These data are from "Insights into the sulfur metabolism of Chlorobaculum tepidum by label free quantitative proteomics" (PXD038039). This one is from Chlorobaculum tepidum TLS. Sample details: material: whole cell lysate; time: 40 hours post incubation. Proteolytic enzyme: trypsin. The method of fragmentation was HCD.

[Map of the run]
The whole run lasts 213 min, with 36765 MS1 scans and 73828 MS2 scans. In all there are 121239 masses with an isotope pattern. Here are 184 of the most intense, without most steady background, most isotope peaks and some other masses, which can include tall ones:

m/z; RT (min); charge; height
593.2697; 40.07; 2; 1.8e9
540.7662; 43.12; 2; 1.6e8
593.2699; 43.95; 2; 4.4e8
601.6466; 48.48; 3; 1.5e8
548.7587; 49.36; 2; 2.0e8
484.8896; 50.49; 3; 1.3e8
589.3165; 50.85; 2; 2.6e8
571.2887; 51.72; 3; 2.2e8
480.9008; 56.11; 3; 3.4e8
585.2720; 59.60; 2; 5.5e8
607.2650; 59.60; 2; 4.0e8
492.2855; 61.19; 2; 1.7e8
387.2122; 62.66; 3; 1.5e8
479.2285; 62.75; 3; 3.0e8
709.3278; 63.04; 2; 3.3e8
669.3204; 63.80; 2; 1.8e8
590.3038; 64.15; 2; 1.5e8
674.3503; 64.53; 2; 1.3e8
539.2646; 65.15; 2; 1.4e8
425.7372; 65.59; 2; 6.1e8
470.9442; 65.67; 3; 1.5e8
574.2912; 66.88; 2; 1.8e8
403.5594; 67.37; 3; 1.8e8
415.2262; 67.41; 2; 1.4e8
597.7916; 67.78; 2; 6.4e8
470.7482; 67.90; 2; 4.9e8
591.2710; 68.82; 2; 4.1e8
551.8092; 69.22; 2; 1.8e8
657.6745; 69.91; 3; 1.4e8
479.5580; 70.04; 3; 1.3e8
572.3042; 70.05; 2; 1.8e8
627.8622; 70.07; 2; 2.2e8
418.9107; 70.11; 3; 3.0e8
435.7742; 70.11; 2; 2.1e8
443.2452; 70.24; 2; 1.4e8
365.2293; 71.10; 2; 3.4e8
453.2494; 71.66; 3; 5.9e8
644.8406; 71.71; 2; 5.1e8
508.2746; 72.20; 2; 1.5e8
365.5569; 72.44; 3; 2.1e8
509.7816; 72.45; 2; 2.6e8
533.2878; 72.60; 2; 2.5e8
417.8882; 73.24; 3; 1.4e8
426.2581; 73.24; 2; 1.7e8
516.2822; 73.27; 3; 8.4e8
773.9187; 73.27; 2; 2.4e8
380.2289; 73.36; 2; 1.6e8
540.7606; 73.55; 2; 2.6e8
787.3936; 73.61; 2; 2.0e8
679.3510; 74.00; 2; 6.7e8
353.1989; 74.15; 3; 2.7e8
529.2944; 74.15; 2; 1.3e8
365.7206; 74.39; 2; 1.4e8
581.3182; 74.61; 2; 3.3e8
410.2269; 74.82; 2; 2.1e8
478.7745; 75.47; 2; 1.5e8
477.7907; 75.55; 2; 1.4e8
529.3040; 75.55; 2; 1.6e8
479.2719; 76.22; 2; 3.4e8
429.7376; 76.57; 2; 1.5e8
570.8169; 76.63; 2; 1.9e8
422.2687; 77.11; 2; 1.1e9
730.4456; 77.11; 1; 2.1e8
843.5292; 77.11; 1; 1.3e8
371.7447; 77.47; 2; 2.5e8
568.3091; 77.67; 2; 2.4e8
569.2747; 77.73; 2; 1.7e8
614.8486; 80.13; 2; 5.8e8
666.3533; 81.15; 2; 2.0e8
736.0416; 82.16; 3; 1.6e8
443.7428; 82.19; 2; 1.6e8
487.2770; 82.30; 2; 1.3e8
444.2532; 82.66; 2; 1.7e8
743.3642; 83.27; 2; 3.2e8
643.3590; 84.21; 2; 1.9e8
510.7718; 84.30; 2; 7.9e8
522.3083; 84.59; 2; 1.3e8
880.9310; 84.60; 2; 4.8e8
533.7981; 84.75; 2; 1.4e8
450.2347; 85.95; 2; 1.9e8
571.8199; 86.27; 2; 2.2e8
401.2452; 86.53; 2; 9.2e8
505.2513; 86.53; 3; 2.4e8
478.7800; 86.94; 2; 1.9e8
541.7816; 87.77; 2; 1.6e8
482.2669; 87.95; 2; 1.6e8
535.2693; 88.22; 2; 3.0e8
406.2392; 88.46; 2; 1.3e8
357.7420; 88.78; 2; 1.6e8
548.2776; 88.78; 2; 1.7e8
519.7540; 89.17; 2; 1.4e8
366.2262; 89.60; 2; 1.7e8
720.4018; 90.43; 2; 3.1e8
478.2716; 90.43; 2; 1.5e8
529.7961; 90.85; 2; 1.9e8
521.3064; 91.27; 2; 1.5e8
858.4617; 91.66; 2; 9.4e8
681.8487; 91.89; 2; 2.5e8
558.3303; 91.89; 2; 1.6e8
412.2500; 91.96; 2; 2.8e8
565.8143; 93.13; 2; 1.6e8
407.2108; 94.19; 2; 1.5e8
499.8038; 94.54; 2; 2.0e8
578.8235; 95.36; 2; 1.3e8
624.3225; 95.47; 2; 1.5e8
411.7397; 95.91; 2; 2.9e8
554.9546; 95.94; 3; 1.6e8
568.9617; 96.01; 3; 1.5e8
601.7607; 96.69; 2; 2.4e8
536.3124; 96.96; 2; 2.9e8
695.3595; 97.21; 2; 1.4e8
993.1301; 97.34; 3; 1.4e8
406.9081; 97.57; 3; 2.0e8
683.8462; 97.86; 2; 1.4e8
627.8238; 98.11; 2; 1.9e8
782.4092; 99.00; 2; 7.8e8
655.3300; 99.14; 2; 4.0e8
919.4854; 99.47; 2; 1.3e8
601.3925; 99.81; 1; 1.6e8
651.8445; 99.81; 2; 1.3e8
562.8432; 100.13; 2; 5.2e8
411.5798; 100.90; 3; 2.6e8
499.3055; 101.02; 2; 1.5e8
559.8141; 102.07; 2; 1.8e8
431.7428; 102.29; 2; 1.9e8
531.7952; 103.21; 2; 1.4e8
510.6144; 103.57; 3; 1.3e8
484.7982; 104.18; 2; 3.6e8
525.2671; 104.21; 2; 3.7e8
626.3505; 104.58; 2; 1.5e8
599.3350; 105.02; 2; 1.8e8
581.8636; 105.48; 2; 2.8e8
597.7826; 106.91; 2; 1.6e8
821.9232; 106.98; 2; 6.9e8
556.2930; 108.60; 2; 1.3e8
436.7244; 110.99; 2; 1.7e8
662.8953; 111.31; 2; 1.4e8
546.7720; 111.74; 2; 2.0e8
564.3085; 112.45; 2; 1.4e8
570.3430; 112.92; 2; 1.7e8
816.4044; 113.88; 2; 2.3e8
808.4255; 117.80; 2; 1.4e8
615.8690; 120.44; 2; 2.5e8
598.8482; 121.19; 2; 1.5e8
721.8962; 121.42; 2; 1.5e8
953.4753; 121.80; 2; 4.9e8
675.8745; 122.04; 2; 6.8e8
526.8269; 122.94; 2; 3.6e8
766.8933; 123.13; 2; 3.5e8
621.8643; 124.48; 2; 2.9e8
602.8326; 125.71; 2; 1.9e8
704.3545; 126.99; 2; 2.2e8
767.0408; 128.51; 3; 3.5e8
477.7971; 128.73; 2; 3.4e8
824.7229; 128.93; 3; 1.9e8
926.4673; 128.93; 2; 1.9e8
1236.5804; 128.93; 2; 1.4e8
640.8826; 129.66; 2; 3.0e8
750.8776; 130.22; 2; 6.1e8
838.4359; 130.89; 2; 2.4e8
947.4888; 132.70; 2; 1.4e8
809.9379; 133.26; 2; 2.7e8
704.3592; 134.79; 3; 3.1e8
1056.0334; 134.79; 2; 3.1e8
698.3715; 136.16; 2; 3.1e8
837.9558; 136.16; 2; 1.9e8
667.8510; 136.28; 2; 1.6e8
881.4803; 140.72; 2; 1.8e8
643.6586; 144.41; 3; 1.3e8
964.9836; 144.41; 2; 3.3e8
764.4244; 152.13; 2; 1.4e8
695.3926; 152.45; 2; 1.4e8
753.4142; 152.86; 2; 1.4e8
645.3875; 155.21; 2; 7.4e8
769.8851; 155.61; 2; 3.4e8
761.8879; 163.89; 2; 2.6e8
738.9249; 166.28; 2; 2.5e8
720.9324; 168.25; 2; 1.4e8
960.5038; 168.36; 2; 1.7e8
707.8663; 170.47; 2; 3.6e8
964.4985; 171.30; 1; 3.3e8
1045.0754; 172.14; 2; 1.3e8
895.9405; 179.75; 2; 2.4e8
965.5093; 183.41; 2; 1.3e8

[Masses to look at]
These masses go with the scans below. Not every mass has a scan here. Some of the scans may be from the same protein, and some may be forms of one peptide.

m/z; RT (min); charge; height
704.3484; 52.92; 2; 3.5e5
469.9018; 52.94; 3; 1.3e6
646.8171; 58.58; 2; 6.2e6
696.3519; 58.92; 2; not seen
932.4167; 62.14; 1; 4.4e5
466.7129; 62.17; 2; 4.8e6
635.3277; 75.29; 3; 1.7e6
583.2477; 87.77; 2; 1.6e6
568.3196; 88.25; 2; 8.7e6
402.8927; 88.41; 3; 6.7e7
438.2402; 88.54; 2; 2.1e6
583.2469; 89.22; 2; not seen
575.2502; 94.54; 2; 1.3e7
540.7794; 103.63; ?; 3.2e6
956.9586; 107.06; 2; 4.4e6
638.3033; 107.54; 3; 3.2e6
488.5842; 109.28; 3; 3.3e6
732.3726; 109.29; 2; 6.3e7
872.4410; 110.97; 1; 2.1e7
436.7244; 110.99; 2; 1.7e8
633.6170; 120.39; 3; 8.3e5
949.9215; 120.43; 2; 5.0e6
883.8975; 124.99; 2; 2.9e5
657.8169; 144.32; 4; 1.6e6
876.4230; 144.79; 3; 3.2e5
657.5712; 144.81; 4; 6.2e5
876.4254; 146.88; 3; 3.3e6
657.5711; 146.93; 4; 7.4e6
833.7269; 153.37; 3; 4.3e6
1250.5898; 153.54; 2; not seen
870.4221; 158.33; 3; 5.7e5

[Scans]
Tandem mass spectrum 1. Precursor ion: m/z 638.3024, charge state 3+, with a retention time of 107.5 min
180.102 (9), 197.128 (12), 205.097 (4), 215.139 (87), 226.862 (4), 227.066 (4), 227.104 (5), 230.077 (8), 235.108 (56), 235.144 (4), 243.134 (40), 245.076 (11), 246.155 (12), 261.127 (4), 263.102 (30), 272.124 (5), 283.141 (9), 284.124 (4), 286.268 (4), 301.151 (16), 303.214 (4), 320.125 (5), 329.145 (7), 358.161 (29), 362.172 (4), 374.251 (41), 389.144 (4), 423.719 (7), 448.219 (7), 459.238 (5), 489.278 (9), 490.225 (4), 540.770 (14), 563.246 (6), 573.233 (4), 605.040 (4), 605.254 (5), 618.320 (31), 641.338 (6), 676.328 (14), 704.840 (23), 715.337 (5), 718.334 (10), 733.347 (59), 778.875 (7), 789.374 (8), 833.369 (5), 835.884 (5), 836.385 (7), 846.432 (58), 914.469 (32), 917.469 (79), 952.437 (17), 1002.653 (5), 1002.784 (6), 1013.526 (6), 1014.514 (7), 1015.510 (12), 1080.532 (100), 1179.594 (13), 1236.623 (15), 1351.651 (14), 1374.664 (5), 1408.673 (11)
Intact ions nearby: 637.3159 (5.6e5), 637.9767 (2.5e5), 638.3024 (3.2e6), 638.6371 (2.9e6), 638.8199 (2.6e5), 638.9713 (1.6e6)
Fragment annotation: [(303.214, "y2 +RK"), (374.251, "y3 +A"), (489.278, "y4 +D"), (618.320, "y5 +E"), (733.347, "y6 +D"), (846.432, "y7 +L"), (423.719, "y7++"), (917.469, "y8 +A"), (459.238, "y8++"), (1080.532, "y9 +Y"), (540.770, "y9++"), (1179.594, "y10 +V"), (1236.623, "y11 +G"), (1351.651, "y12 +N(+0.98)"), (676.328, "y12++"), (1408.673, "y13 +G"), (704.840, "y13++"), (835.884, "y15++ +DF"), (243.134, "b2 +LE"), (358.161, "b3 +D"), (833.369, "b8"), (301.151, "y5-NH3++"), (715.337, "y6-H2O"), (215.139, "a2"), (205.097, "int FG"), (227.066, "int ED-H2O"), (230.077, "int GN(+0.98)G"), (235.108, "int YA"), (245.076, "int ED"), (263.102, "int DF"), (272.124, "int N(+0.98)GV"), (320.125, "int DFG"), (329.145, "int GN(+0.98)GV"), (836.385, "y15++ isotope")]
Peptide candidates:
- LEDFGN(+0.98)GVYALDEDARK 99%
Source protein: L-cysteine S-thiosulfotransferase subunit SoxA (soxA, Q8KDM7)

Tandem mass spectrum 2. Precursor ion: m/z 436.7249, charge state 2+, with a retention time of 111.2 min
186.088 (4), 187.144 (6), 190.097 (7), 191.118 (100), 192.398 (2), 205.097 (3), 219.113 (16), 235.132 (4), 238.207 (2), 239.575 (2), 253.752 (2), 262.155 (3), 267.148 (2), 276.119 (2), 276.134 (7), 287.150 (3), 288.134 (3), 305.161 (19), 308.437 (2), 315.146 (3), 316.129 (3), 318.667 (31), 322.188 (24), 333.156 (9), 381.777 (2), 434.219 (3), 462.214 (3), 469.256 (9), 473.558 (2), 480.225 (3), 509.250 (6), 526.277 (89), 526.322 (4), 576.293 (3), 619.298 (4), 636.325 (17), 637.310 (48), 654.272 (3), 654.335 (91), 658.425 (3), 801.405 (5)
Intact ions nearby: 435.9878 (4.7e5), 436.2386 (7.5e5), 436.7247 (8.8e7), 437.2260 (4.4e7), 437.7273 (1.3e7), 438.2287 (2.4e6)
Fragment annotation: [(322.188, "y2 +FR"), (469.256, "y3 +F"), (526.277, "y4 +G"), (654.335, "y5 +Q"), (801.405, "y6 +F"), (219.113, "b2 +AF"), (305.161, "y2-NH3"), (509.250, "y4-NH3"), (637.310, "y5-NH3"), (191.118, "a2"), (186.088, "int QG"), (205.097, "int GF"), (276.134, "int FQ"), (333.156, "int FQG"), (480.225, "int FQGF")]
Peptide candidates:
- AFQGFFR 99%
Source protein: L-cysteine S-thiosulfotransferase subunit SoxA (soxA, Q8KDM7)

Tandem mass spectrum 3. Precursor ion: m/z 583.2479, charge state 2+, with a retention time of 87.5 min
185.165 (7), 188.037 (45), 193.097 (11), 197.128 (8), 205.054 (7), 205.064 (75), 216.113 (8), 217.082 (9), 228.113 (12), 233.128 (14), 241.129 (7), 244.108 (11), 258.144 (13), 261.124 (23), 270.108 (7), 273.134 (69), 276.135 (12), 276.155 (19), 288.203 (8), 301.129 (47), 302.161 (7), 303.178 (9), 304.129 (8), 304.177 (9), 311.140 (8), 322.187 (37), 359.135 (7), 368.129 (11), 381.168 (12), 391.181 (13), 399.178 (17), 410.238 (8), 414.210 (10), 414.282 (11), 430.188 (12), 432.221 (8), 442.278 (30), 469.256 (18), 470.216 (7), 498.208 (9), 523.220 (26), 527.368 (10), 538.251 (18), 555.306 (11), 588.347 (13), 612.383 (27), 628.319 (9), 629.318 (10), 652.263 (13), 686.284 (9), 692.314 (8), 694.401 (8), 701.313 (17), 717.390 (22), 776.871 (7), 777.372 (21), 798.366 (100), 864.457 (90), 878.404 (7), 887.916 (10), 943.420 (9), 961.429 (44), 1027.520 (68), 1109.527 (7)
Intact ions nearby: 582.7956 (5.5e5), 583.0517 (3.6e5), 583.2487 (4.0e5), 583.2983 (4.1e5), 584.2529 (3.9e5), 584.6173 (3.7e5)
Fragment annotation: [(276.155, "y2 +EK"), (391.181, "y3 +D"), (538.251, "y4 +F"), (701.313, "y5 +Y"), (798.366, "y6 +P"), (961.429, "y7 +Y"), (205.064, "b2 +GM(+15.99)"), (368.129, "b3 +Y"), (258.144, "y2-H2O"), (943.420, "y7-H2O"), (304.129, "b3-CH4SO"), (523.220, "int PYFD"), (652.263, "int PYFDE")]
Peptide candidates:
- GM(+15.99)YPYFDEK 99%
Source protein: L-cysteine S-thiosulfotransferase subunit SoxA (soxA, Q8KDM7)

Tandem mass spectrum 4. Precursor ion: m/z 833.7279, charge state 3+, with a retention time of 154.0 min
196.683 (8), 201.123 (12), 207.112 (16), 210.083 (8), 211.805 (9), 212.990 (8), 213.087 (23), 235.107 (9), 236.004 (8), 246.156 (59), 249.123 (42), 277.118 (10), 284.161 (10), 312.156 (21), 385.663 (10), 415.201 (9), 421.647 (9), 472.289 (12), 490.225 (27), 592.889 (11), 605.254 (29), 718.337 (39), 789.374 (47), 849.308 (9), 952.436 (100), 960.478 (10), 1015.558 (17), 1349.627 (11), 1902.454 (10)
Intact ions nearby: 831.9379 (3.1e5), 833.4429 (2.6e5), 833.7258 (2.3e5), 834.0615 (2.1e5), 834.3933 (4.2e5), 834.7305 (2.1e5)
Fragment annotation: [(246.156, "y2 +AR"), (490.225, "y4 +ED"), (605.254, "y5 +D"), (718.337, "y6 +L"), (789.374, "y7 +A"), (952.436, "y8 +Y"), (277.118, "b2 +EF"), (249.123, "a2"), (207.112, "int YA-CO"), (213.087, "int PD"), (235.107, "int YA"), (312.156, "int PDV")]
Peptide candidates:
- EFPDVKLEDFGNGVYALDEDAR 90%
Source protein: L-cysteine S-thiosulfotransferase subunit SoxA (soxA, Q8KDM7)

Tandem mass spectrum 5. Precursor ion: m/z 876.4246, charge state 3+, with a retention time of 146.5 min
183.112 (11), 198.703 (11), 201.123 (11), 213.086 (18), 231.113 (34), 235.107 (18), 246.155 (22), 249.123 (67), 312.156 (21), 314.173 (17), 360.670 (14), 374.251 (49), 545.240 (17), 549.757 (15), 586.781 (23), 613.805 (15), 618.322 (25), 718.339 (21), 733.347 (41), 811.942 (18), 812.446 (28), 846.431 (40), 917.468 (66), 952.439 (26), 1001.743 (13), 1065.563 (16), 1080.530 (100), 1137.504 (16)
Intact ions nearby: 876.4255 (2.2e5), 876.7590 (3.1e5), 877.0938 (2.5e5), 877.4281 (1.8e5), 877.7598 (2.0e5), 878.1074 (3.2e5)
Against scan 4, the neutral mass is about 128.09 Da heavier. Shifted by that mass: that scan's y2 to 374.251 (y3 here), y4 to 618.322 (y5 here), y5 to 733.347 (y6 here), y6 to 846.431 (y7 here), y7 to 917.468 (y8 here).
Fragment annotation: [(374.251, "y3 +ARK"), (618.322, "y5 +ED"), (733.347, "y6 +D"), (846.431, "y7 +L"), (917.468, "y8 +A"), (1080.530, "y9 +Y"), (249.123, "a2"), (213.086, "int PD"), (235.107, "int YA"), (312.156, "int PDV")]
Peptide candidates:
- EFPDVKLEDFGNGVYALDEDARK 90%
Source protein: L-cysteine S-thiosulfotransferase subunit SoxA (soxA, Q8KDM7)

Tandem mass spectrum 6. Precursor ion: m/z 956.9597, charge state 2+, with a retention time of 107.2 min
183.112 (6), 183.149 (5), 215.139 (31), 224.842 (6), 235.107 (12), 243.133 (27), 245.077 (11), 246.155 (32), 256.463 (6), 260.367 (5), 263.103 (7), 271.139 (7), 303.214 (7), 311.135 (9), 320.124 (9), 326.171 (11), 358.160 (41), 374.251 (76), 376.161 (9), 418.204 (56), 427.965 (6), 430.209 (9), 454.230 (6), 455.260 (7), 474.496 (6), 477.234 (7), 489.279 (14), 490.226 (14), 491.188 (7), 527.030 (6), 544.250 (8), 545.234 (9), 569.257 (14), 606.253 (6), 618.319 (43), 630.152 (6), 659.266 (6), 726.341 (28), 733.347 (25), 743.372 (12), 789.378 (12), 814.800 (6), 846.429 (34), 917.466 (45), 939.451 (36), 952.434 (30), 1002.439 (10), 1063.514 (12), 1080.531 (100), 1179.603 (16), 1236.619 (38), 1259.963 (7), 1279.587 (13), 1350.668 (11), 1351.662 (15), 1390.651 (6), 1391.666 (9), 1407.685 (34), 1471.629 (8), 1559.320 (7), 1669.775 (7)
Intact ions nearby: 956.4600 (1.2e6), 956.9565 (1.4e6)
Fragment annotation: [(303.214, "y2 +RK"), (374.251, "y3 +A"), (489.279, "y4 +D"), (618.319, "y5 +E"), (733.347, "y6 +D"), (846.429, "y7 +L"), (917.466, "y8 +A"), (1080.531, "y9 +Y"), (1179.603, "y10 +V"), (1236.619, "y11 +G"), (1350.668, "y12 +N"), (1407.685, "y13 +G"), (1669.775, "y15 +DF"), (243.133, "b2 +LE"), (358.160, "b3 +D"), (1390.651, "y13-NH3"), (659.266, "b6-NH3"), (215.139, "a2"), (235.107, "int YA"), (245.077, "int ED"), (263.103, "int DF"), (271.139, "int NGV"), (320.124, "int DFG"), (376.161, "int FGNG"), (1351.662, "y12 isotope")]
Peptide candidates:
- LEDFGNGVYALDEDARK isolated at M+1 99%
Source protein: L-cysteine S-thiosulfotransferase subunit SoxA (soxA, Q8KDM7)

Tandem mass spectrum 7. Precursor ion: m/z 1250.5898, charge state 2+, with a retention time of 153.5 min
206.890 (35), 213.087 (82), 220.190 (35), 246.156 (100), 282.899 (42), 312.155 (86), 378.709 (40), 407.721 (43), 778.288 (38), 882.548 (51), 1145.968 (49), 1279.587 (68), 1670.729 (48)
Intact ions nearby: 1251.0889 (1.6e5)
Fragment annotation: [(246.156, "y2 +AR"), (1279.587, "y12"), (1670.729, "y15 +EDF"), (312.155, "int PDV")]
Peptide candidates:
- EFPDVKLEDFGNGVYALDEDAR isolated at M+1 60%
Source protein: L-cysteine S-thiosulfotransferase subunit SoxA (soxA, Q8KDM7), if the peptide is right

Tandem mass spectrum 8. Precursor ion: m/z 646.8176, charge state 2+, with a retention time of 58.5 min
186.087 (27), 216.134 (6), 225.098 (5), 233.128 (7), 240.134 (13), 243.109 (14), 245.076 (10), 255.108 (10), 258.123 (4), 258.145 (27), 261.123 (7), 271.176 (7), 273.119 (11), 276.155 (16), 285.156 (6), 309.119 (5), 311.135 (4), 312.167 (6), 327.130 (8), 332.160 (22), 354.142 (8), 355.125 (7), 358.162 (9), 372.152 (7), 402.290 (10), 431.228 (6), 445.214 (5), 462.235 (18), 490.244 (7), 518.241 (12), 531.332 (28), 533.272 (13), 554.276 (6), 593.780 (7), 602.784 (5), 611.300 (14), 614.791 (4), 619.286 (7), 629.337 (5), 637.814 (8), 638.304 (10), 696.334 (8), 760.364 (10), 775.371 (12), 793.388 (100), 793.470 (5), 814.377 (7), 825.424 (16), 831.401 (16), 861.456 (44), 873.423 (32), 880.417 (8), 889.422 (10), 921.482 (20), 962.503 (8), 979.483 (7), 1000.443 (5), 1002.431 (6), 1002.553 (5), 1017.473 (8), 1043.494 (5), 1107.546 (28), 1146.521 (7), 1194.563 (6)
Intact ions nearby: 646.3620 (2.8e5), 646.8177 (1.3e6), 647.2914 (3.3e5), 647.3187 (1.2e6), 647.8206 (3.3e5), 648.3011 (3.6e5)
Fragment annotation: [(276.155, "y2 +EK"), (462.235, "y3 +W"), (533.272, "y4 +A"), (696.334, "y5 +Y"), (793.388, "y6 +P"), (921.482, "y7 +K"), (1107.546, "y9 +GE"), (554.276, "y9++"), (611.300, "y10++ +N"), (186.087, "b2 +AN"), (243.109, "b3 +G"), (372.152, "b4 +E"), (760.364, "b7 +KPY"), (831.401, "b8 +A"), (1017.473, "b9 +W"), (1146.521, "b10 +E"), (258.145, "y2-H2O"), (775.371, "y6-H2O"), (602.784, "y10-NH3++"), (225.098, "b3-H2O"), (354.142, "b4-H2O"), (355.125, "b4-NH3"), (814.377, "b8-NH3"), (1000.443, "b9-NH3"), (637.814, "precursor-H2O++"), (638.304, "precursor-NH3++"), (233.128, "int PY-CO"), (258.123, "int AW"), (261.123, "int PY"), (332.160, "int PYA"), (518.241, "int PYAW")]
Peptide candidates:
- ANGEKPYAWEK 99%
Source protein: L-cysteine S-thiosulfotransferase subunit SoxA (soxA, Q8KDM7)

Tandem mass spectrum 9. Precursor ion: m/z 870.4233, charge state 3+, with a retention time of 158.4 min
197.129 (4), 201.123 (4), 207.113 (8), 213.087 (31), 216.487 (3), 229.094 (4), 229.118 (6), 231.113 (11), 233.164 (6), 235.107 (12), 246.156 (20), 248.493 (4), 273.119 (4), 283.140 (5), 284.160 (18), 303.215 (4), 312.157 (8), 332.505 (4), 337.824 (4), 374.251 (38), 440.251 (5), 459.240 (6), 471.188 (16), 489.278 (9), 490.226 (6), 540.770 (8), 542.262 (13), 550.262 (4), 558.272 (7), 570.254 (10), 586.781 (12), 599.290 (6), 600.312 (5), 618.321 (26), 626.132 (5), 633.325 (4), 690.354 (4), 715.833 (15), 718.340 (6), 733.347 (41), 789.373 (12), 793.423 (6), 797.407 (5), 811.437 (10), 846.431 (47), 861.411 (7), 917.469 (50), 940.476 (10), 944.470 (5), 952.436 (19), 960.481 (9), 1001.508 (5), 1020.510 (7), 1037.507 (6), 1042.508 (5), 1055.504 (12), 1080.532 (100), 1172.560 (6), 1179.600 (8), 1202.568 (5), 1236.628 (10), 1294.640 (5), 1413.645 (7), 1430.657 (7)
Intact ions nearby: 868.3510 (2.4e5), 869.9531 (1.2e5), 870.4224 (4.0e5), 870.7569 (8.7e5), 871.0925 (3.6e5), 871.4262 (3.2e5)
Compared with scan 5, the neutral mass is about 18.00 Da lighter. Shared peaks include that scan's y3, y5, y6, y7, y8 and y9.
Fragment annotation: [(303.215, "y2 +RK"), (374.251, "y3 +A"), (489.278, "y4 +D"), (618.321, "y5 +E"), (733.347, "y6 +D"), (846.431, "y7 +L"), (917.469, "y8 +A"), (459.240, "y8++"), (1080.532, "y9 +Y"), (540.770, "y9++"), (1179.600, "y10 +V"), (1236.628, "y11 +G"), (1020.510, "y18++"), (471.188, "b4"), (570.254, "b5 +V"), (811.437, "b7 +KL"), (940.476, "b8 +E"), (1055.504, "b9 +D"), (1202.568, "b10 +F"), (1430.657, "b13 +GNG"), (715.833, "b13++"), (600.312, "y5-H2O"), (793.423, "b7-H2O"), (1413.645, "b13-NH3"), (231.113, "a2"), (542.262, "a5"), (201.123, "int LD-CO"), (207.113, "int YA-CO"), (213.087, "int PD"), (229.094, "int GNG"), (229.118, "int LD"), (235.107, "int YA"), (312.157, "int PDV"), (440.251, "int PDVK")]
Peptide candidates:
- (-18.01)-EFPDVKLEDFGNGVYALDEDARK 70%
Source protein: L-cysteine S-thiosulfotransferase subunit SoxA (soxA, Q8KDM7), if the peptide is right

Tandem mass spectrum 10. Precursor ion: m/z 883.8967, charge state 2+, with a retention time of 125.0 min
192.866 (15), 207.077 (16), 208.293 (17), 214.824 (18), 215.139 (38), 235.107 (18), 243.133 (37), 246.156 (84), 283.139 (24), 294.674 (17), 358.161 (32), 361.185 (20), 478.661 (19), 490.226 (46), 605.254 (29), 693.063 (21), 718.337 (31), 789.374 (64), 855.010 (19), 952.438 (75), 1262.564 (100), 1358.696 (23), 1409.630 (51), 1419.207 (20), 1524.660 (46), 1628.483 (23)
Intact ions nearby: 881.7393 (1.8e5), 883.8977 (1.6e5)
Compared with scan 4, this peptide measures about 732.38 Da lighter. The peaks in common include scan 4's y2, y4, y5, y6, y7 and y8.
Fragment annotation: [(246.156, "y2 +AR"), (361.185, "y3 +D"), (490.226, "y4 +E"), (605.254, "y5 +D"), (718.337, "y6 +L"), (789.374, "y7 +A"), (952.438, "y8 +Y"), (1262.564, "y12"), (1409.630, "y13 +F"), (1524.660, "y14 +D"), (243.133, "b2 +LE"), (358.161, "b3 +D"), (215.139, "a2"), (235.107, "int YA")]
Peptide candidates:
- LEDFGN(-17.03)GVYALDEDAR 70%
Source protein: L-cysteine S-thiosulfotransferase subunit SoxA (soxA, Q8KDM7), if the peptide is right

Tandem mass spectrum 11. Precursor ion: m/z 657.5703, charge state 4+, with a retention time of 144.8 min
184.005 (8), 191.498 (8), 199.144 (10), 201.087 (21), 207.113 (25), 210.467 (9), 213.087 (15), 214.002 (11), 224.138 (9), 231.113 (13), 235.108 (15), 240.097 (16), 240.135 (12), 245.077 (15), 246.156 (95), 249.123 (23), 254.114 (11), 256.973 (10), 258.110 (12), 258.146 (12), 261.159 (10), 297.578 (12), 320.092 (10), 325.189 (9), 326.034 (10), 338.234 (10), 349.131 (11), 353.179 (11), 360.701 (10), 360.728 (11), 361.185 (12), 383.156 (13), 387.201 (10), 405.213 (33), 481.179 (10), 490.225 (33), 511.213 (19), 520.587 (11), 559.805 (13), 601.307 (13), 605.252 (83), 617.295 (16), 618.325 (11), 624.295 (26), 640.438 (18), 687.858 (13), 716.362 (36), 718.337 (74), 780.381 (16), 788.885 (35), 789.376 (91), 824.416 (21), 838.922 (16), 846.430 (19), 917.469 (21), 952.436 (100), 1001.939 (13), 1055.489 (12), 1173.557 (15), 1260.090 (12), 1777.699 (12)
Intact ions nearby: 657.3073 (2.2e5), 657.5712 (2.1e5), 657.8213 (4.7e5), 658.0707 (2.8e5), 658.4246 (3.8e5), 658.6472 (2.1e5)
Compared with scan 4, this peptide measures about 128.09 Da heavier. Shared peaks include scan 4's y2, y4, y5, y6, y7 and y8. Shifted by that mass: that scan's b2 to 405.213 (b3 here).
Fragment annotation: [(246.156, "y2 +AR"), (361.185, "y3 +D"), (490.225, "y4 +E"), (605.252, "y5 +D"), (718.337, "y6 +L"), (789.376, "y7 +A"), (952.436, "y8 +Y"), (258.146, "b2 +KE"), (405.213, "b3 +F"), (617.295, "b5 +PD"), (716.362, "b6 +V"), (601.307, "b10++"), (788.885, "b14++"), (240.135, "b2-H2O"), (387.201, "b3-H2O"), (207.113, "int YA-CO"), (213.087, "int PD"), (235.108, "int YA"), (245.077, "int ED")]
Peptide candidates:
- KEFPDVKLEDFGNGVYALDEDAR 99%
Source protein: L-cysteine S-thiosulfotransferase subunit SoxA (soxA, Q8KDM7)

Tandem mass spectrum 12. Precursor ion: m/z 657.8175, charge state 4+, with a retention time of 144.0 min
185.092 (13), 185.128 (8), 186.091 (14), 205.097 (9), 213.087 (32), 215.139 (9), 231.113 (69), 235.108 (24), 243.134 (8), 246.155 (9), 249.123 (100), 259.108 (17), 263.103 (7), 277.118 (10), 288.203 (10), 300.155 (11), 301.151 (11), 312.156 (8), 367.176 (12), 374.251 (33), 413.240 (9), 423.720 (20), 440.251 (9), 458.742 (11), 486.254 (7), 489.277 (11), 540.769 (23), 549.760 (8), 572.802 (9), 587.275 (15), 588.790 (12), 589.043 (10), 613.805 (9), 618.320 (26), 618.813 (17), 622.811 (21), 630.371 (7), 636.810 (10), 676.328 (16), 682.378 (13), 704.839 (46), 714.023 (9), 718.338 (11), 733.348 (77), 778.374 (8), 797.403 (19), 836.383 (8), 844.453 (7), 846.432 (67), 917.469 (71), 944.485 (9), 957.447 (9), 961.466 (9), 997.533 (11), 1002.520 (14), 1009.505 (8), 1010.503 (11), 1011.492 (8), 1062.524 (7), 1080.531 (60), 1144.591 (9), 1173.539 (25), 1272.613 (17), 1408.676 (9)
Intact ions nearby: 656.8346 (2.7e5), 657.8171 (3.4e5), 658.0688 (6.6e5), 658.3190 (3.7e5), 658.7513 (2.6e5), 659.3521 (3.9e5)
Compared with scan 5, this peptide measures about 0.99 Da heavier. The peaks in common include that scan's y3, y5, y6, y7, y8 and y9.
Fragment annotation: [(374.251, "y3 +ARK"), (489.277, "y4 +D"), (618.320, "y5 +E"), (733.348, "y6 +D"), (367.176, "y6++"), (846.432, "y7 +L"), (423.720, "y7++"), (917.469, "y8 +A"), (1080.531, "y9 +Y"), (540.769, "y9++"), (618.813, "y11++ +GV"), (676.328, "y12++ +N(+0.98)"), (1408.676, "y13 +G"), (704.839, "y13++"), (778.374, "y14++ +F"), (714.023, "y19+++"), (588.790, "y21++++ +PD"), (277.118, "b2 +EF"), (301.151, "y5-NH3++"), (1062.524, "y9-H2O"), (259.108, "b2-H2O"), (249.123, "a2"), (185.092, "int PD-CO"), (185.128, "int AL"), (205.097, "int FG"), (213.087, "int PD"), (215.139, "int LE-CO"), (235.108, "int YA"), (243.134, "int LE"), (263.103, "int DF"), (300.155, "int ALD"), (312.156, "int PDV"), (440.251, "int PDVK"), (486.254, "int KLED"), (682.378, "int PDVKLE"), (589.043, "y21++++ isotope")]
Peptide candidates:
- EFPDVKLEDFGN(+0.98)GVYALDEDARK 99%
Source protein: L-cysteine S-thiosulfotransferase subunit SoxA (soxA, Q8KDM7)

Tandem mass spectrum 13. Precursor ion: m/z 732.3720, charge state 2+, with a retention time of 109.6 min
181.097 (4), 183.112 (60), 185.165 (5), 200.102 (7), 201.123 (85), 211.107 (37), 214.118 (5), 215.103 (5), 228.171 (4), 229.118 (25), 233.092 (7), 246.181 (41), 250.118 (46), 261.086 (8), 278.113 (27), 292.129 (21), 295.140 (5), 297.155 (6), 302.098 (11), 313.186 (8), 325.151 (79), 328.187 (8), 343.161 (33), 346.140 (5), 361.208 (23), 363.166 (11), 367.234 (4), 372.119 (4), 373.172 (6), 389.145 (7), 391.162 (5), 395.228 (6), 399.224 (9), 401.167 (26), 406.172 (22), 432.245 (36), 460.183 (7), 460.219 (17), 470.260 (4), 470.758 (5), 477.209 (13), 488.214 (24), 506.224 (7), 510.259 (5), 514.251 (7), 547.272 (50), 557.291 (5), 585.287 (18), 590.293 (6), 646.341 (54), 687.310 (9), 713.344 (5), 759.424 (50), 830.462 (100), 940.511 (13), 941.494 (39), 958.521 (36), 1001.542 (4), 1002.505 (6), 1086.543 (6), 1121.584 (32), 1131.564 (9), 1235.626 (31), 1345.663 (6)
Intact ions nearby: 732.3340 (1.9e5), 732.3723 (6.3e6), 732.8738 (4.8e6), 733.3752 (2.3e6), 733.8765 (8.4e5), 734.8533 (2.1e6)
Fragment annotation: [(246.181, "y2 +VK"), (361.208, "y3 +D"), (432.245, "y4 +A"), (547.272, "y5 +D"), (646.341, "y6 +V"), (759.424, "y7 +L"), (830.462, "y8 +A"), (958.521, "y9 +Q"), (1121.584, "y10 +Y"), (1235.626, "y11 +N"), (229.118, "b2 +EV"), (343.161, "b3 +N"), (506.224, "b4 +Y"), (228.171, "y2-H2O"), (940.511, "y9-H2O"), (941.494, "y9-NH3"), (470.758, "y9-H2O++"), (211.107, "b2-H2O"), (325.151, "b3-H2O"), (488.214, "b4-H2O"), (687.310, "b6-H2O"), (201.123, "a2"), (200.102, "int QA"), (214.118, "int VN"), (215.103, "int VD"), (250.118, "int NY-CO"), (278.113, "int NY"), (292.129, "int YQ"), (302.098, "int DAD"), (313.186, "int QAL"), (328.187, "int LVD"), (363.166, "int YQA"), (399.224, "int ALVD"), (401.167, "int VDAD"), (406.172, "int NYQ"), (477.209, "int NYQA")]
Peptide candidates:
- EVNYQALVDADVK 99%
Source protein: L-cysteine S-thiosulfotransferase subunit SoxA (soxA, Q8KDM7)

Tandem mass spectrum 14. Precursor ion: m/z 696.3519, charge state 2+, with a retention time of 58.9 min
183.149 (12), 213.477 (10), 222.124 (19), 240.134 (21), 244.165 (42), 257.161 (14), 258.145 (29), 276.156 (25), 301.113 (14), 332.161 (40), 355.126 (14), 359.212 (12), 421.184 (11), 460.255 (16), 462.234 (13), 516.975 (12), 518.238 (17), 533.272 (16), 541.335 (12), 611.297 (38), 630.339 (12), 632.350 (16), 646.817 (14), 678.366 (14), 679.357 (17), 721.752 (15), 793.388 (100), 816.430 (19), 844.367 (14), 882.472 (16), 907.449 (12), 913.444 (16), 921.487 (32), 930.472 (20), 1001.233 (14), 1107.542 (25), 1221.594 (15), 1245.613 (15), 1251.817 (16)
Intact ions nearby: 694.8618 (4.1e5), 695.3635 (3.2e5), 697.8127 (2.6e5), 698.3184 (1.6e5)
Against scan 8, this peptide measures about 99.07 Da heavier. The peaks in common include that scan's y2, y3, y4, y6, y7, y9 and y10++. Shifted by that mass: that scan's b8 to 930.472 (b9 here).
Fragment annotation: [(276.156, "y2 +EK"), (462.234, "y3 +W"), (533.272, "y4 +A"), (793.388, "y6 +PY"), (921.487, "y7 +K"), (1107.542, "y9 +GE"), (1221.594, "y10 +N"), (611.297, "y10++"), (646.817, "y11++ +A"), (930.472, "b9"), (258.145, "y2-H2O"), (678.366, "b7-H2O"), (913.444, "b9-NH3"), (257.161, "a3"), (301.113, "int NGE"), (332.161, "int PYA"), (421.184, "int YAW"), (460.255, "int KPYA"), (518.238, "int PYAW")]
Peptide candidates:
- VANGEKPYAWEK 99%
Source protein: L-cysteine S-thiosulfotransferase subunit SoxA (soxA, Q8KDM7)

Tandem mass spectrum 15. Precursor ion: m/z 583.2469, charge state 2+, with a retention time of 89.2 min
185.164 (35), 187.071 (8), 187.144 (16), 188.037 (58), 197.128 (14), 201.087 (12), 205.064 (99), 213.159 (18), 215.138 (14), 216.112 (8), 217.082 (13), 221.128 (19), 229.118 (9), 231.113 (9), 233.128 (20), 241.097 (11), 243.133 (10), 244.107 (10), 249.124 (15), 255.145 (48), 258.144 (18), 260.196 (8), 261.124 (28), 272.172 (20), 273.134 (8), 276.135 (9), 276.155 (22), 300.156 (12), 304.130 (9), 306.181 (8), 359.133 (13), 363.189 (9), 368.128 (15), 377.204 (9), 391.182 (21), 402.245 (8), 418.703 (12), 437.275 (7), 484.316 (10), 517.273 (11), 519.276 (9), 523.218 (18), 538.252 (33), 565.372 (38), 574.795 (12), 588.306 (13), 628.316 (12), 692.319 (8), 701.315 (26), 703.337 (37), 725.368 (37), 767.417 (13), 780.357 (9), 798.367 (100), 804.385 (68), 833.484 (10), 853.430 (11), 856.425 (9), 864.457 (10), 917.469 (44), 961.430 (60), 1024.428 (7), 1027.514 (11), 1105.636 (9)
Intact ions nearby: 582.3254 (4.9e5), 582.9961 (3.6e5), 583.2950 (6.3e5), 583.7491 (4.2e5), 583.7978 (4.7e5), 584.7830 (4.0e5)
The same precursor as scan 3, but 2 min later. Shared peaks include that scan's b2, b3, y2, y3, y4, y5, y6 and y7.
Fragment annotation: [(276.155, "y2 +EK"), (391.182, "y3 +D"), (538.252, "y4 +F"), (701.315, "y5 +Y"), (798.367, "y6 +P"), (961.430, "y7 +Y"), (205.064, "b2 +GM(+15.99)"), (368.128, "b3 +Y"), (258.144, "y2-H2O"), (780.357, "y6-H2O"), (304.130, "b3-CH4SO"), (523.218, "int PYFD")]
Peptide candidates:
- GM(+15.99)YPYFDEK 99%
Source protein: L-cysteine S-thiosulfotransferase subunit SoxA (soxA, Q8KDM7)

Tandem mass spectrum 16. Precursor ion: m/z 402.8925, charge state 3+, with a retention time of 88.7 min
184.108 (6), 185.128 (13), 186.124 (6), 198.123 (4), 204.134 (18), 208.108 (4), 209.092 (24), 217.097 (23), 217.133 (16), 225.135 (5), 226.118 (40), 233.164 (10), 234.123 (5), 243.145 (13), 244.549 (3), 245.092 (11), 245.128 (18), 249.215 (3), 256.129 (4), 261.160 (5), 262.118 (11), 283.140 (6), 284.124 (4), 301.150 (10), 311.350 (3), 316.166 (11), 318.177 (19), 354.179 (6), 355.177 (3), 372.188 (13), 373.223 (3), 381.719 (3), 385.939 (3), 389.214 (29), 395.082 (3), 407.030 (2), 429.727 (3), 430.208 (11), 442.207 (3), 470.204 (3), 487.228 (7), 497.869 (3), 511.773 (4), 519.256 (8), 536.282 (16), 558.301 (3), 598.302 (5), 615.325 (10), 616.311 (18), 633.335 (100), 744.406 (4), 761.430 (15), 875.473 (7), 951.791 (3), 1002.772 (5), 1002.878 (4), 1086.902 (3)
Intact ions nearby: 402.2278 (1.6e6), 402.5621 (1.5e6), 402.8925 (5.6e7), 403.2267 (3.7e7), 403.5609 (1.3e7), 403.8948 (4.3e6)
Fragment annotation: [(204.134, "y2 +GK"), (318.177, "y3 +N"), (389.214, "y4 +A"), (536.282, "y5 +F"), (633.335, "y6 +P"), (761.430, "y7 +K"), (875.473, "y8 +N"), (511.773, "y9++ +F"), (185.128, "b2 +AL"), (186.124, "y2-H2O"), (301.150, "y3-NH3"), (372.188, "y4-NH3"), (519.256, "y5-NH3"), (616.311, "y6-NH3"), (744.406, "y7-NH3"), (429.727, "y8-NH3++"), (217.133, "int PF-CO"), (233.164, "int LF-CO"), (234.123, "int FN-CO"), (243.145, "int NK"), (245.128, "int PF"), (261.160, "int LF"), (262.118, "int FN"), (316.166, "int PFA"), (373.223, "int KPF"), (430.208, "int PFAN"), (487.228, "int PFANG")]
Peptide candidates:
- ALFNKPFANGK 99%
Source protein: L-cysteine S-thiosulfotransferase subunit SoxA (soxA, Q8KDM7)

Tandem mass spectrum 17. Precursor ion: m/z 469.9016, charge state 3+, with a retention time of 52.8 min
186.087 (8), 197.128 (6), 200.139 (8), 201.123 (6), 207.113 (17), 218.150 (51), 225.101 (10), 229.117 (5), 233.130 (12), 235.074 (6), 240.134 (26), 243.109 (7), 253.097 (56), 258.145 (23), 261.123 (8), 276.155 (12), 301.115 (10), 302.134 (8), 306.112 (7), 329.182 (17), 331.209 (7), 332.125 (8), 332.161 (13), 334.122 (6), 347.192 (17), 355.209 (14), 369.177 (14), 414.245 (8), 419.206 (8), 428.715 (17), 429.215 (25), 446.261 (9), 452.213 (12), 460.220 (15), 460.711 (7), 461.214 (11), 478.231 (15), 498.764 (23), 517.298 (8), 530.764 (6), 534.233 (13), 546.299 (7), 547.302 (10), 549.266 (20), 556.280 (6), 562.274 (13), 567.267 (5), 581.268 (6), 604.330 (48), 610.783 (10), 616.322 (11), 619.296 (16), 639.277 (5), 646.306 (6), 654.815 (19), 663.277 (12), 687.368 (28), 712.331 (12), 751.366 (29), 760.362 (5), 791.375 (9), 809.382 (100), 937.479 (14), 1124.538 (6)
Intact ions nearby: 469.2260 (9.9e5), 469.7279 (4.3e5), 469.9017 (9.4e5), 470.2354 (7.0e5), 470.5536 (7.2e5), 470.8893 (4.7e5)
Relative to scan 14, this peptide measures about 15.99 Da heavier. Shared peaks include scan 14's y2. Shifted by that mass, divided by the ion's charge: that scan's y3 to 478.231, y4 to 549.266, y6 to 809.382, y7 to 937.479, y10++ to 619.296.
Fragment annotation: [(276.155, "y2 +EK"), (478.231, "y3 +W(+15.99)"), (549.266, "y4 +A"), (712.331, "y5 +Y"), (809.382, "y6 +P"), (937.479, "y7 +K"), (562.274, "y9++ +GE"), (619.296, "y10++ +N"), (654.815, "y11++ +A"), (258.145, "y2-H2O"), (460.220, "y3-H2O"), (791.375, "y6-H2O"), (610.783, "y10-NH3++"), (646.306, "y11-NH3++"), (243.109, "int ANG"), (301.115, "int NGE"), (332.161, "int PYA"), (534.233, "int PYAW(+15.99)"), (663.277, "int PYAW(+15.99)E")]
Peptide candidates:
- VANGEKPYAW(+15.99)EK 90%
Source protein: L-cysteine S-thiosulfotransferase subunit SoxA (soxA, Q8KDM7)

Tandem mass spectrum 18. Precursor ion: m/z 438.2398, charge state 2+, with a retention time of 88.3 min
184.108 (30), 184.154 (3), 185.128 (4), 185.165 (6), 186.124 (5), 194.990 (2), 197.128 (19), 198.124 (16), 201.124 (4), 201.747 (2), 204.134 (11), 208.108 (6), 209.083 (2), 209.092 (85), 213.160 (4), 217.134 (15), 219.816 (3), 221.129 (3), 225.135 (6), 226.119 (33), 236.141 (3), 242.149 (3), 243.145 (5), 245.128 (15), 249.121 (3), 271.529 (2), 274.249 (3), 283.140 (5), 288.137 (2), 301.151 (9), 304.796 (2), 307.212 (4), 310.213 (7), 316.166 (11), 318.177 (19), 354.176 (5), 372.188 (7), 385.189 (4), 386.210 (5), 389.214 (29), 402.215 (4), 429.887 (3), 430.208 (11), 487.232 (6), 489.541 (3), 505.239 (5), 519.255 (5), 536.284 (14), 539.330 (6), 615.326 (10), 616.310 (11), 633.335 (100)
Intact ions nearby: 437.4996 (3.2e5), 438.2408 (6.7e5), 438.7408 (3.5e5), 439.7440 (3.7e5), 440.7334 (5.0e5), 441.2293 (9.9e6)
Compared with scan 16, the neutral mass is about 331.19 Da lighter. The peaks in common include scan 16's y2, y3, y4, y5 and y6.
Fragment annotation: [(204.134, "y2 +GK"), (318.177, "y3 +N"), (389.214, "y4 +A"), (536.284, "y5 +F"), (633.335, "y6 +P"), (243.145, "b2 +NK"), (186.124, "y2-H2O"), (301.151, "y3-NH3"), (372.188, "y4-NH3"), (519.255, "y5-NH3"), (616.310, "y6-NH3"), (225.135, "b2-H2O"), (226.119, "b2-NH3"), (217.134, "int PF-CO"), (245.128, "int PF"), (316.166, "int PFA"), (430.208, "int PFAN"), (487.232, "int PFANG")]
Peptide candidates:
- NKPFANGK 99%
Source protein: L-cysteine S-thiosulfotransferase subunit SoxA (soxA, Q8KDM7)

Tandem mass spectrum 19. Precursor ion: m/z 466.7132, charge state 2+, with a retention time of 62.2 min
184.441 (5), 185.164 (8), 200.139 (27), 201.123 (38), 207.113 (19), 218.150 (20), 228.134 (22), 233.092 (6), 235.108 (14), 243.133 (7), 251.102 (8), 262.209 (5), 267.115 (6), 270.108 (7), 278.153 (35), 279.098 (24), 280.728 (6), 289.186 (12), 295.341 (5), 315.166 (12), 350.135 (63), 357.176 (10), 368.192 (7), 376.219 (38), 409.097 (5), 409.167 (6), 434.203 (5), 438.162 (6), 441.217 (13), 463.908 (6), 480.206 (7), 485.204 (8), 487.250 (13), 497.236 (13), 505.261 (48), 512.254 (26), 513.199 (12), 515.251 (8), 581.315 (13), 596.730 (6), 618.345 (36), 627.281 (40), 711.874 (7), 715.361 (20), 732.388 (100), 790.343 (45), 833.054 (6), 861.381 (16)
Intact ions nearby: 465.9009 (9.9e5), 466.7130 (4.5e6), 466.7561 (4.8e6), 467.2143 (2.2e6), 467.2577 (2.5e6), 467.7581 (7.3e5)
Fragment annotation: [(278.153, "y2 +MK"), (441.217, "y3 +Y"), (512.254, "y4 +A"), (627.281, "y5 +D"), (790.343, "y6 +Y"), (861.381, "y7 +A"), (350.135, "int AYD"), (513.199, "int YDAY")]
Peptide candidates:
- AAYDAYMK 99%
Source protein: L-cysteine S-thiosulfotransferase subunit SoxA (soxA, Q8KDM7)
Looks chimeric with: SLNIESAAK (2+, m/z 466.76): b2 201.123, y2 218.150, y3 289.186, b3 315.166, y4 376.219, y5 505.261, y6 618.345, b7 715.361, y7 732.388

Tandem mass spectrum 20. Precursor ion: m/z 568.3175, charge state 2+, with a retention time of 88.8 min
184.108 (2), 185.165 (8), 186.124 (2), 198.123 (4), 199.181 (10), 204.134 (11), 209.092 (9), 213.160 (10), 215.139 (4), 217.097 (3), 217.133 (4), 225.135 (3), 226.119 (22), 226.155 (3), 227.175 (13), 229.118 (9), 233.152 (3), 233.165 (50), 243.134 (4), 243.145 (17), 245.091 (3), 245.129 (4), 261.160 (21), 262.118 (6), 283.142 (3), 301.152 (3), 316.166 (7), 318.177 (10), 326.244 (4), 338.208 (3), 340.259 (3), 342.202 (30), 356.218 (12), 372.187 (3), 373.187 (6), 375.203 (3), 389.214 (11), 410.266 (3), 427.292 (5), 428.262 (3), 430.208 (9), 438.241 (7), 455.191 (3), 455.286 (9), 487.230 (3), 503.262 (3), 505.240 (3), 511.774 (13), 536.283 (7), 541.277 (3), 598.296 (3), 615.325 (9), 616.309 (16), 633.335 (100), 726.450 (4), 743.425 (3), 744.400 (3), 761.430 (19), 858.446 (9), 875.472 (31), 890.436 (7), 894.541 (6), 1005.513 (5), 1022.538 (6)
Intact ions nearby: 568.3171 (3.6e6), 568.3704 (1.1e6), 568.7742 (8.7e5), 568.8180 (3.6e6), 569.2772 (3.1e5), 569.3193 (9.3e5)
Against scan 16, this peptide measures about 71.04 Da lighter. Recurring here: scan 16's y2, y3, y4, y5, y6, y7, y8 and y9++.
Fragment annotation: [(204.134, "y2 +GK"), (318.177, "y3 +N"), (389.214, "y4 +A"), (536.283, "y5 +F"), (633.335, "y6 +P"), (761.430, "y7 +K"), (875.472, "y8 +N"), (438.241, "y8++"), (1022.538, "y9 +F"), (511.774, "y9++"), (261.160, "b2 +LF"), (375.203, "b3 +N"), (186.124, "y2-H2O"), (301.152, "y3-NH3"), (372.187, "y4-NH3"), (616.309, "y6-NH3"), (744.400, "y7-NH3"), (858.446, "y8-NH3"), (1005.513, "y9-NH3"), (503.262, "y9-NH3++"), (233.165, "a2"), (217.133, "int PF-CO"), (226.155, "int KP"), (243.145, "int NK"), (245.129, "int PF"), (262.118, "int FN"), (316.166, "int PFA"), (430.208, "int PFAN"), (487.230, "int PFANG")]
Peptide candidates:
- LFNKPFANGK 99%
Source protein: L-cysteine S-thiosulfotransferase subunit SoxA (soxA, Q8KDM7)

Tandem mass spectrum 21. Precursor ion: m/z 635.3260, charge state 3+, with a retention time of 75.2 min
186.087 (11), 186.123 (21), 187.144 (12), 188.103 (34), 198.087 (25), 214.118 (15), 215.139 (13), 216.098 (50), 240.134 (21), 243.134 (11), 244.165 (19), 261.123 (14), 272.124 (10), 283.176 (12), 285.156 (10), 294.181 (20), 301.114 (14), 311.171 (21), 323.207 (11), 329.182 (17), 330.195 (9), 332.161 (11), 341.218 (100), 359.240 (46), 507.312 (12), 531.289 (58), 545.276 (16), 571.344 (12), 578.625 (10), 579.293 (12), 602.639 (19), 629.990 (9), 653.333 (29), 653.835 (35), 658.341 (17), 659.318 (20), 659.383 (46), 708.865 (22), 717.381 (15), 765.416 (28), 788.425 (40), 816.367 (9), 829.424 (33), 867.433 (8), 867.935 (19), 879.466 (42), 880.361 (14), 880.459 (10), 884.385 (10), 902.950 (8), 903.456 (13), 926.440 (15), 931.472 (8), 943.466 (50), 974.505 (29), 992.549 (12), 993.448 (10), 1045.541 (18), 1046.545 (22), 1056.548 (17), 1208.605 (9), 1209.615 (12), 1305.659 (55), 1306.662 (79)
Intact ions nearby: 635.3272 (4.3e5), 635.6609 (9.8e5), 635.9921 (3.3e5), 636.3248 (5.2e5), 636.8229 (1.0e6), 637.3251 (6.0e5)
Relative to scan 14, the neutral mass is about 512.27 Da heavier. Shifted by that mass, divided by the ion's charge: that scan's y2 to 788.425 (y7 here), y3 to 974.505 (y8 here), y4 to 1045.541 (y9 here), y6 to 1305.659 (y11 here), y10++ to 867.433 (y15++ here).
Fragment annotation: [(359.240, "y3 +IAR"), (531.289, "y5 +GD"), (659.383, "y6 +K"), (330.195, "y6++"), (788.425, "y7 +E"), (974.505, "y8 +W"), (1045.541, "y9 +A"), (1208.605, "y10 +Y"), (1305.659, "y11 +P"), (653.333, "y11++"), (717.381, "y12++ +K"), (867.433, "y15++ +NGE"), (578.625, "y15+++"), (902.950, "y16++ +A"), (285.156, "b3 +VAN"), (708.865, "y12-NH3++"), (301.114, "int NGE"), (332.161, "int PYA"), (653.835, "y11++ isotope"), (903.456, "y16++ isotope"), (1046.545, "y9 isotope"), (1209.615, "y10 isotope"), (1306.662, "y11 isotope")]
Peptide candidates:
- VANGEKPYAWEKGDIAR 99%
Source protein: L-cysteine S-thiosulfotransferase subunit SoxA (soxA, Q8KDM7)
Looks chimeric with: NTINGLNGM(+15.99)PPK (2+, m/z 636.32): b2 216.098, y2 244.165, b3 329.182, y3 341.218, y5 545.276, y6 659.318, y8 829.424, y9 943.466, y10 1056.548

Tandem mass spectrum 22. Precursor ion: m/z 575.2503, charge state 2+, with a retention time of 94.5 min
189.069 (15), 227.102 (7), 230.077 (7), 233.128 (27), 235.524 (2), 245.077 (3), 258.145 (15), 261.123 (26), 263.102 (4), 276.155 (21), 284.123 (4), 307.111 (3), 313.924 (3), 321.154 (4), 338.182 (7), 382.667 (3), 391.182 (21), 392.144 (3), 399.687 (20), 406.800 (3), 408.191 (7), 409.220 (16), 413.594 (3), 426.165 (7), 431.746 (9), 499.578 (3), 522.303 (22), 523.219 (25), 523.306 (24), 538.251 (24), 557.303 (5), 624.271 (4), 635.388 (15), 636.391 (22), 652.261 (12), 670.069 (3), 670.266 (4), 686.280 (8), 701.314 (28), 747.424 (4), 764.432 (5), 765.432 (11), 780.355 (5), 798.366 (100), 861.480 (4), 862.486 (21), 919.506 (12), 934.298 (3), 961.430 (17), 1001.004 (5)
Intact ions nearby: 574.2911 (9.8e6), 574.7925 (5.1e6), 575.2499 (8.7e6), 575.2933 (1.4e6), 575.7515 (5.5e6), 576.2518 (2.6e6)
Compared with scan 15, this peptide measures about 15.99 Da lighter. The peaks in common include scan 15's y2, y3, y4, y5, y6 and y7. Shifted by that mass: scan 15's b2 to 189.069.
Fragment annotation: [(276.155, "y2 +EK"), (391.182, "y3 +D"), (538.251, "y4 +F"), (701.314, "y5 +Y"), (798.366, "y6 +P"), (399.687, "y6++"), (961.430, "y7 +Y"), (189.069, "b2 +GM"), (258.145, "y2-H2O"), (780.355, "y6-H2O"), (233.128, "int YP-CO"), (245.077, "int DE"), (261.123, "int YP"), (263.102, "int FD"), (392.144, "int FDE"), (408.191, "int PYF"), (426.165, "int YFD"), (523.219, "int PYFD"), (652.261, "int PYFDE")]
Peptide candidates:
- GMYPYFDEK 99%
Source protein: L-cysteine S-thiosulfotransferase subunit SoxA (soxA, Q8KDM7)
Looks chimeric with: GGDGPELLAYR (2+, m/z 574.29): b3 230.077, y2 338.182, y3 409.220, y4 522.303, y5 635.388, y6 764.432, y7 861.480

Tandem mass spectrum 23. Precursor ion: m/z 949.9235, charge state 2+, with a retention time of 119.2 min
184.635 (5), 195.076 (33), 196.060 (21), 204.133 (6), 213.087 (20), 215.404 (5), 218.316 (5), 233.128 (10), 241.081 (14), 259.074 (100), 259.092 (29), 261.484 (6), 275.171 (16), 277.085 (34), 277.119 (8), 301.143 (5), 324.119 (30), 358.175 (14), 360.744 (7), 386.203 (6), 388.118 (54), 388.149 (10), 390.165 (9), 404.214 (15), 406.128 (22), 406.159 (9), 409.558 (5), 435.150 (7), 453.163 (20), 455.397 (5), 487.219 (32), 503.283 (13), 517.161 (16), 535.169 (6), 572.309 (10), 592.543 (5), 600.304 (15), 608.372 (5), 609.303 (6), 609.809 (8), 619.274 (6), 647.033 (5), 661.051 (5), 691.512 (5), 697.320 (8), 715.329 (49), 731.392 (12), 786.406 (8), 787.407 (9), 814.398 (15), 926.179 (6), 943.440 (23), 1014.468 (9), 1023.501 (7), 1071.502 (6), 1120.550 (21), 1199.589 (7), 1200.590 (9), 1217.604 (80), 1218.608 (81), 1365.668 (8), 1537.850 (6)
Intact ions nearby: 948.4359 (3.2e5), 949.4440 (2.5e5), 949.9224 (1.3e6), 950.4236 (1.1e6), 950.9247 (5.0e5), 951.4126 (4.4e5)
Fragment annotation: [(204.133, "y2 +GK"), (275.171, "y3 +A"), (404.214, "y4 +E"), (503.283, "y5 +V"), (731.392, "y7 +LD"), (1023.501, "y9 +YE"), (1120.550, "y10 +P"), (1217.604, "y11 +P"), (609.303, "y11++"), (277.085, "b2 +EM(+15.99)"), (406.128, "b3 +E"), (535.169, "b4 +E"), (386.203, "y4-H2O"), (600.304, "y6-H2O"), (1199.589, "y11-H2O"), (213.087, "b2-CH4SO"), (259.074, "b2-H2O"), (388.118, "b3-H2O"), (517.161, "b4-H2O"), (241.081, "int EE-H2O"), (259.092, "int EE"), (277.119, "int EF"), (358.175, "int PPY"), (388.149, "int EEF-H2O"), (390.165, "int PYE"), (406.159, "int EEF"), (487.219, "int PPYE"), (715.329, "int PPYELD"), (609.809, "y11++ isotope"), (1200.590, "y11-H2O isotope"), (1218.608, "y11 isotope")]
Peptide candidates:
- EM(+15.99)EEFPPYELDVEAGK 99%
Source protein: L-cysteine S-thiosulfotransferase subunit SoxA (soxA, Q8KDM7)

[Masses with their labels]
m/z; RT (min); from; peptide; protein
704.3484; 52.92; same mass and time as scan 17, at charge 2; VANGEKPYAW(+15.99)EK; soxA
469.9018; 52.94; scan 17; VANGEKPYAW(+15.99)EK; soxA
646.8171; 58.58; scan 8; ANGEKPYAWEK; soxA
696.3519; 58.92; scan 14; VANGEKPYAWEK; soxA
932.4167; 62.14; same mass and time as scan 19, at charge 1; AAYDAYMK; soxA
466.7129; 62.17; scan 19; AAYDAYMK; soxA
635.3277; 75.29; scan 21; VANGEKPYAWEKGDIAR; soxA
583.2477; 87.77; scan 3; GM(+15.99)YPYFDEK; soxA
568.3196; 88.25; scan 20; LFNKPFANGK; soxA
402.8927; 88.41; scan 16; ALFNKPFANGK; soxA
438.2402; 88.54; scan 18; NKPFANGK; soxA
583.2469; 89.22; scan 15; GM(+15.99)YPYFDEK; soxA
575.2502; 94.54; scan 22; GMYPYFDEK; soxA
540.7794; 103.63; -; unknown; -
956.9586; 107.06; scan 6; LEDFGNGVYALDEDARK isolated at M+1; soxA
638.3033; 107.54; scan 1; LEDFGN(+0.98)GVYALDEDARK; soxA
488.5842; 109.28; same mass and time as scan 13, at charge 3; EVNYQALVDADVK; soxA
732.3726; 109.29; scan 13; EVNYQALVDADVK; soxA
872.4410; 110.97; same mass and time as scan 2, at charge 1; AFQGFFR; soxA
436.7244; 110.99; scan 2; AFQGFFR; soxA
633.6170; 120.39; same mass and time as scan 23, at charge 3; EM(+15.99)EEFPPYELDVEAGK; soxA
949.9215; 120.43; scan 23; EM(+15.99)EEFPPYELDVEAGK; soxA
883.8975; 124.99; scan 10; LEDFGN(-17.03)GVYALDEDAR (uncertain); soxA, if the peptide is right
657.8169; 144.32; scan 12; EFPDVKLEDFGN(+0.98)GVYALDEDARK; soxA
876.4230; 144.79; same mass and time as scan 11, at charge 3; KEFPDVKLEDFGNGVYALDEDAR; soxA
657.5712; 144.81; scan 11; KEFPDVKLEDFGNGVYALDEDAR; soxA
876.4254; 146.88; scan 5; EFPDVKLEDFGNGVYALDEDARK; soxA
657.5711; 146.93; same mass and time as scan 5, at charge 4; EFPDVKLEDFGNGVYALDEDARK; soxA
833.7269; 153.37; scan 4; EFPDVKLEDFGNGVYALDEDAR; soxA
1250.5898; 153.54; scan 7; EFPDVKLEDFGNGVYALDEDAR isolated at M+1 (uncertain); soxA, if the peptide is right
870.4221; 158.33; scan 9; (-18.01)-EFPDVKLEDFGNGVYALDEDARK (uncertain); soxA, if the peptide is right

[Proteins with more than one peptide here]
- Scans 1, 2, 3, 4, 5, 6, 8, 11, 12, 13, 14, 15, 16, 17, 18, 19, 20, 21, 22 and 23: 15 peptides of L-cysteine S-thiosulfotransferase subunit SoxA (soxA, Q8KDM7). These scans cover residues 28-71, 75-101, 115-123, 139-155 and 177-184 of its 286 residues. Scans 7, 9 and 10 may belong here too.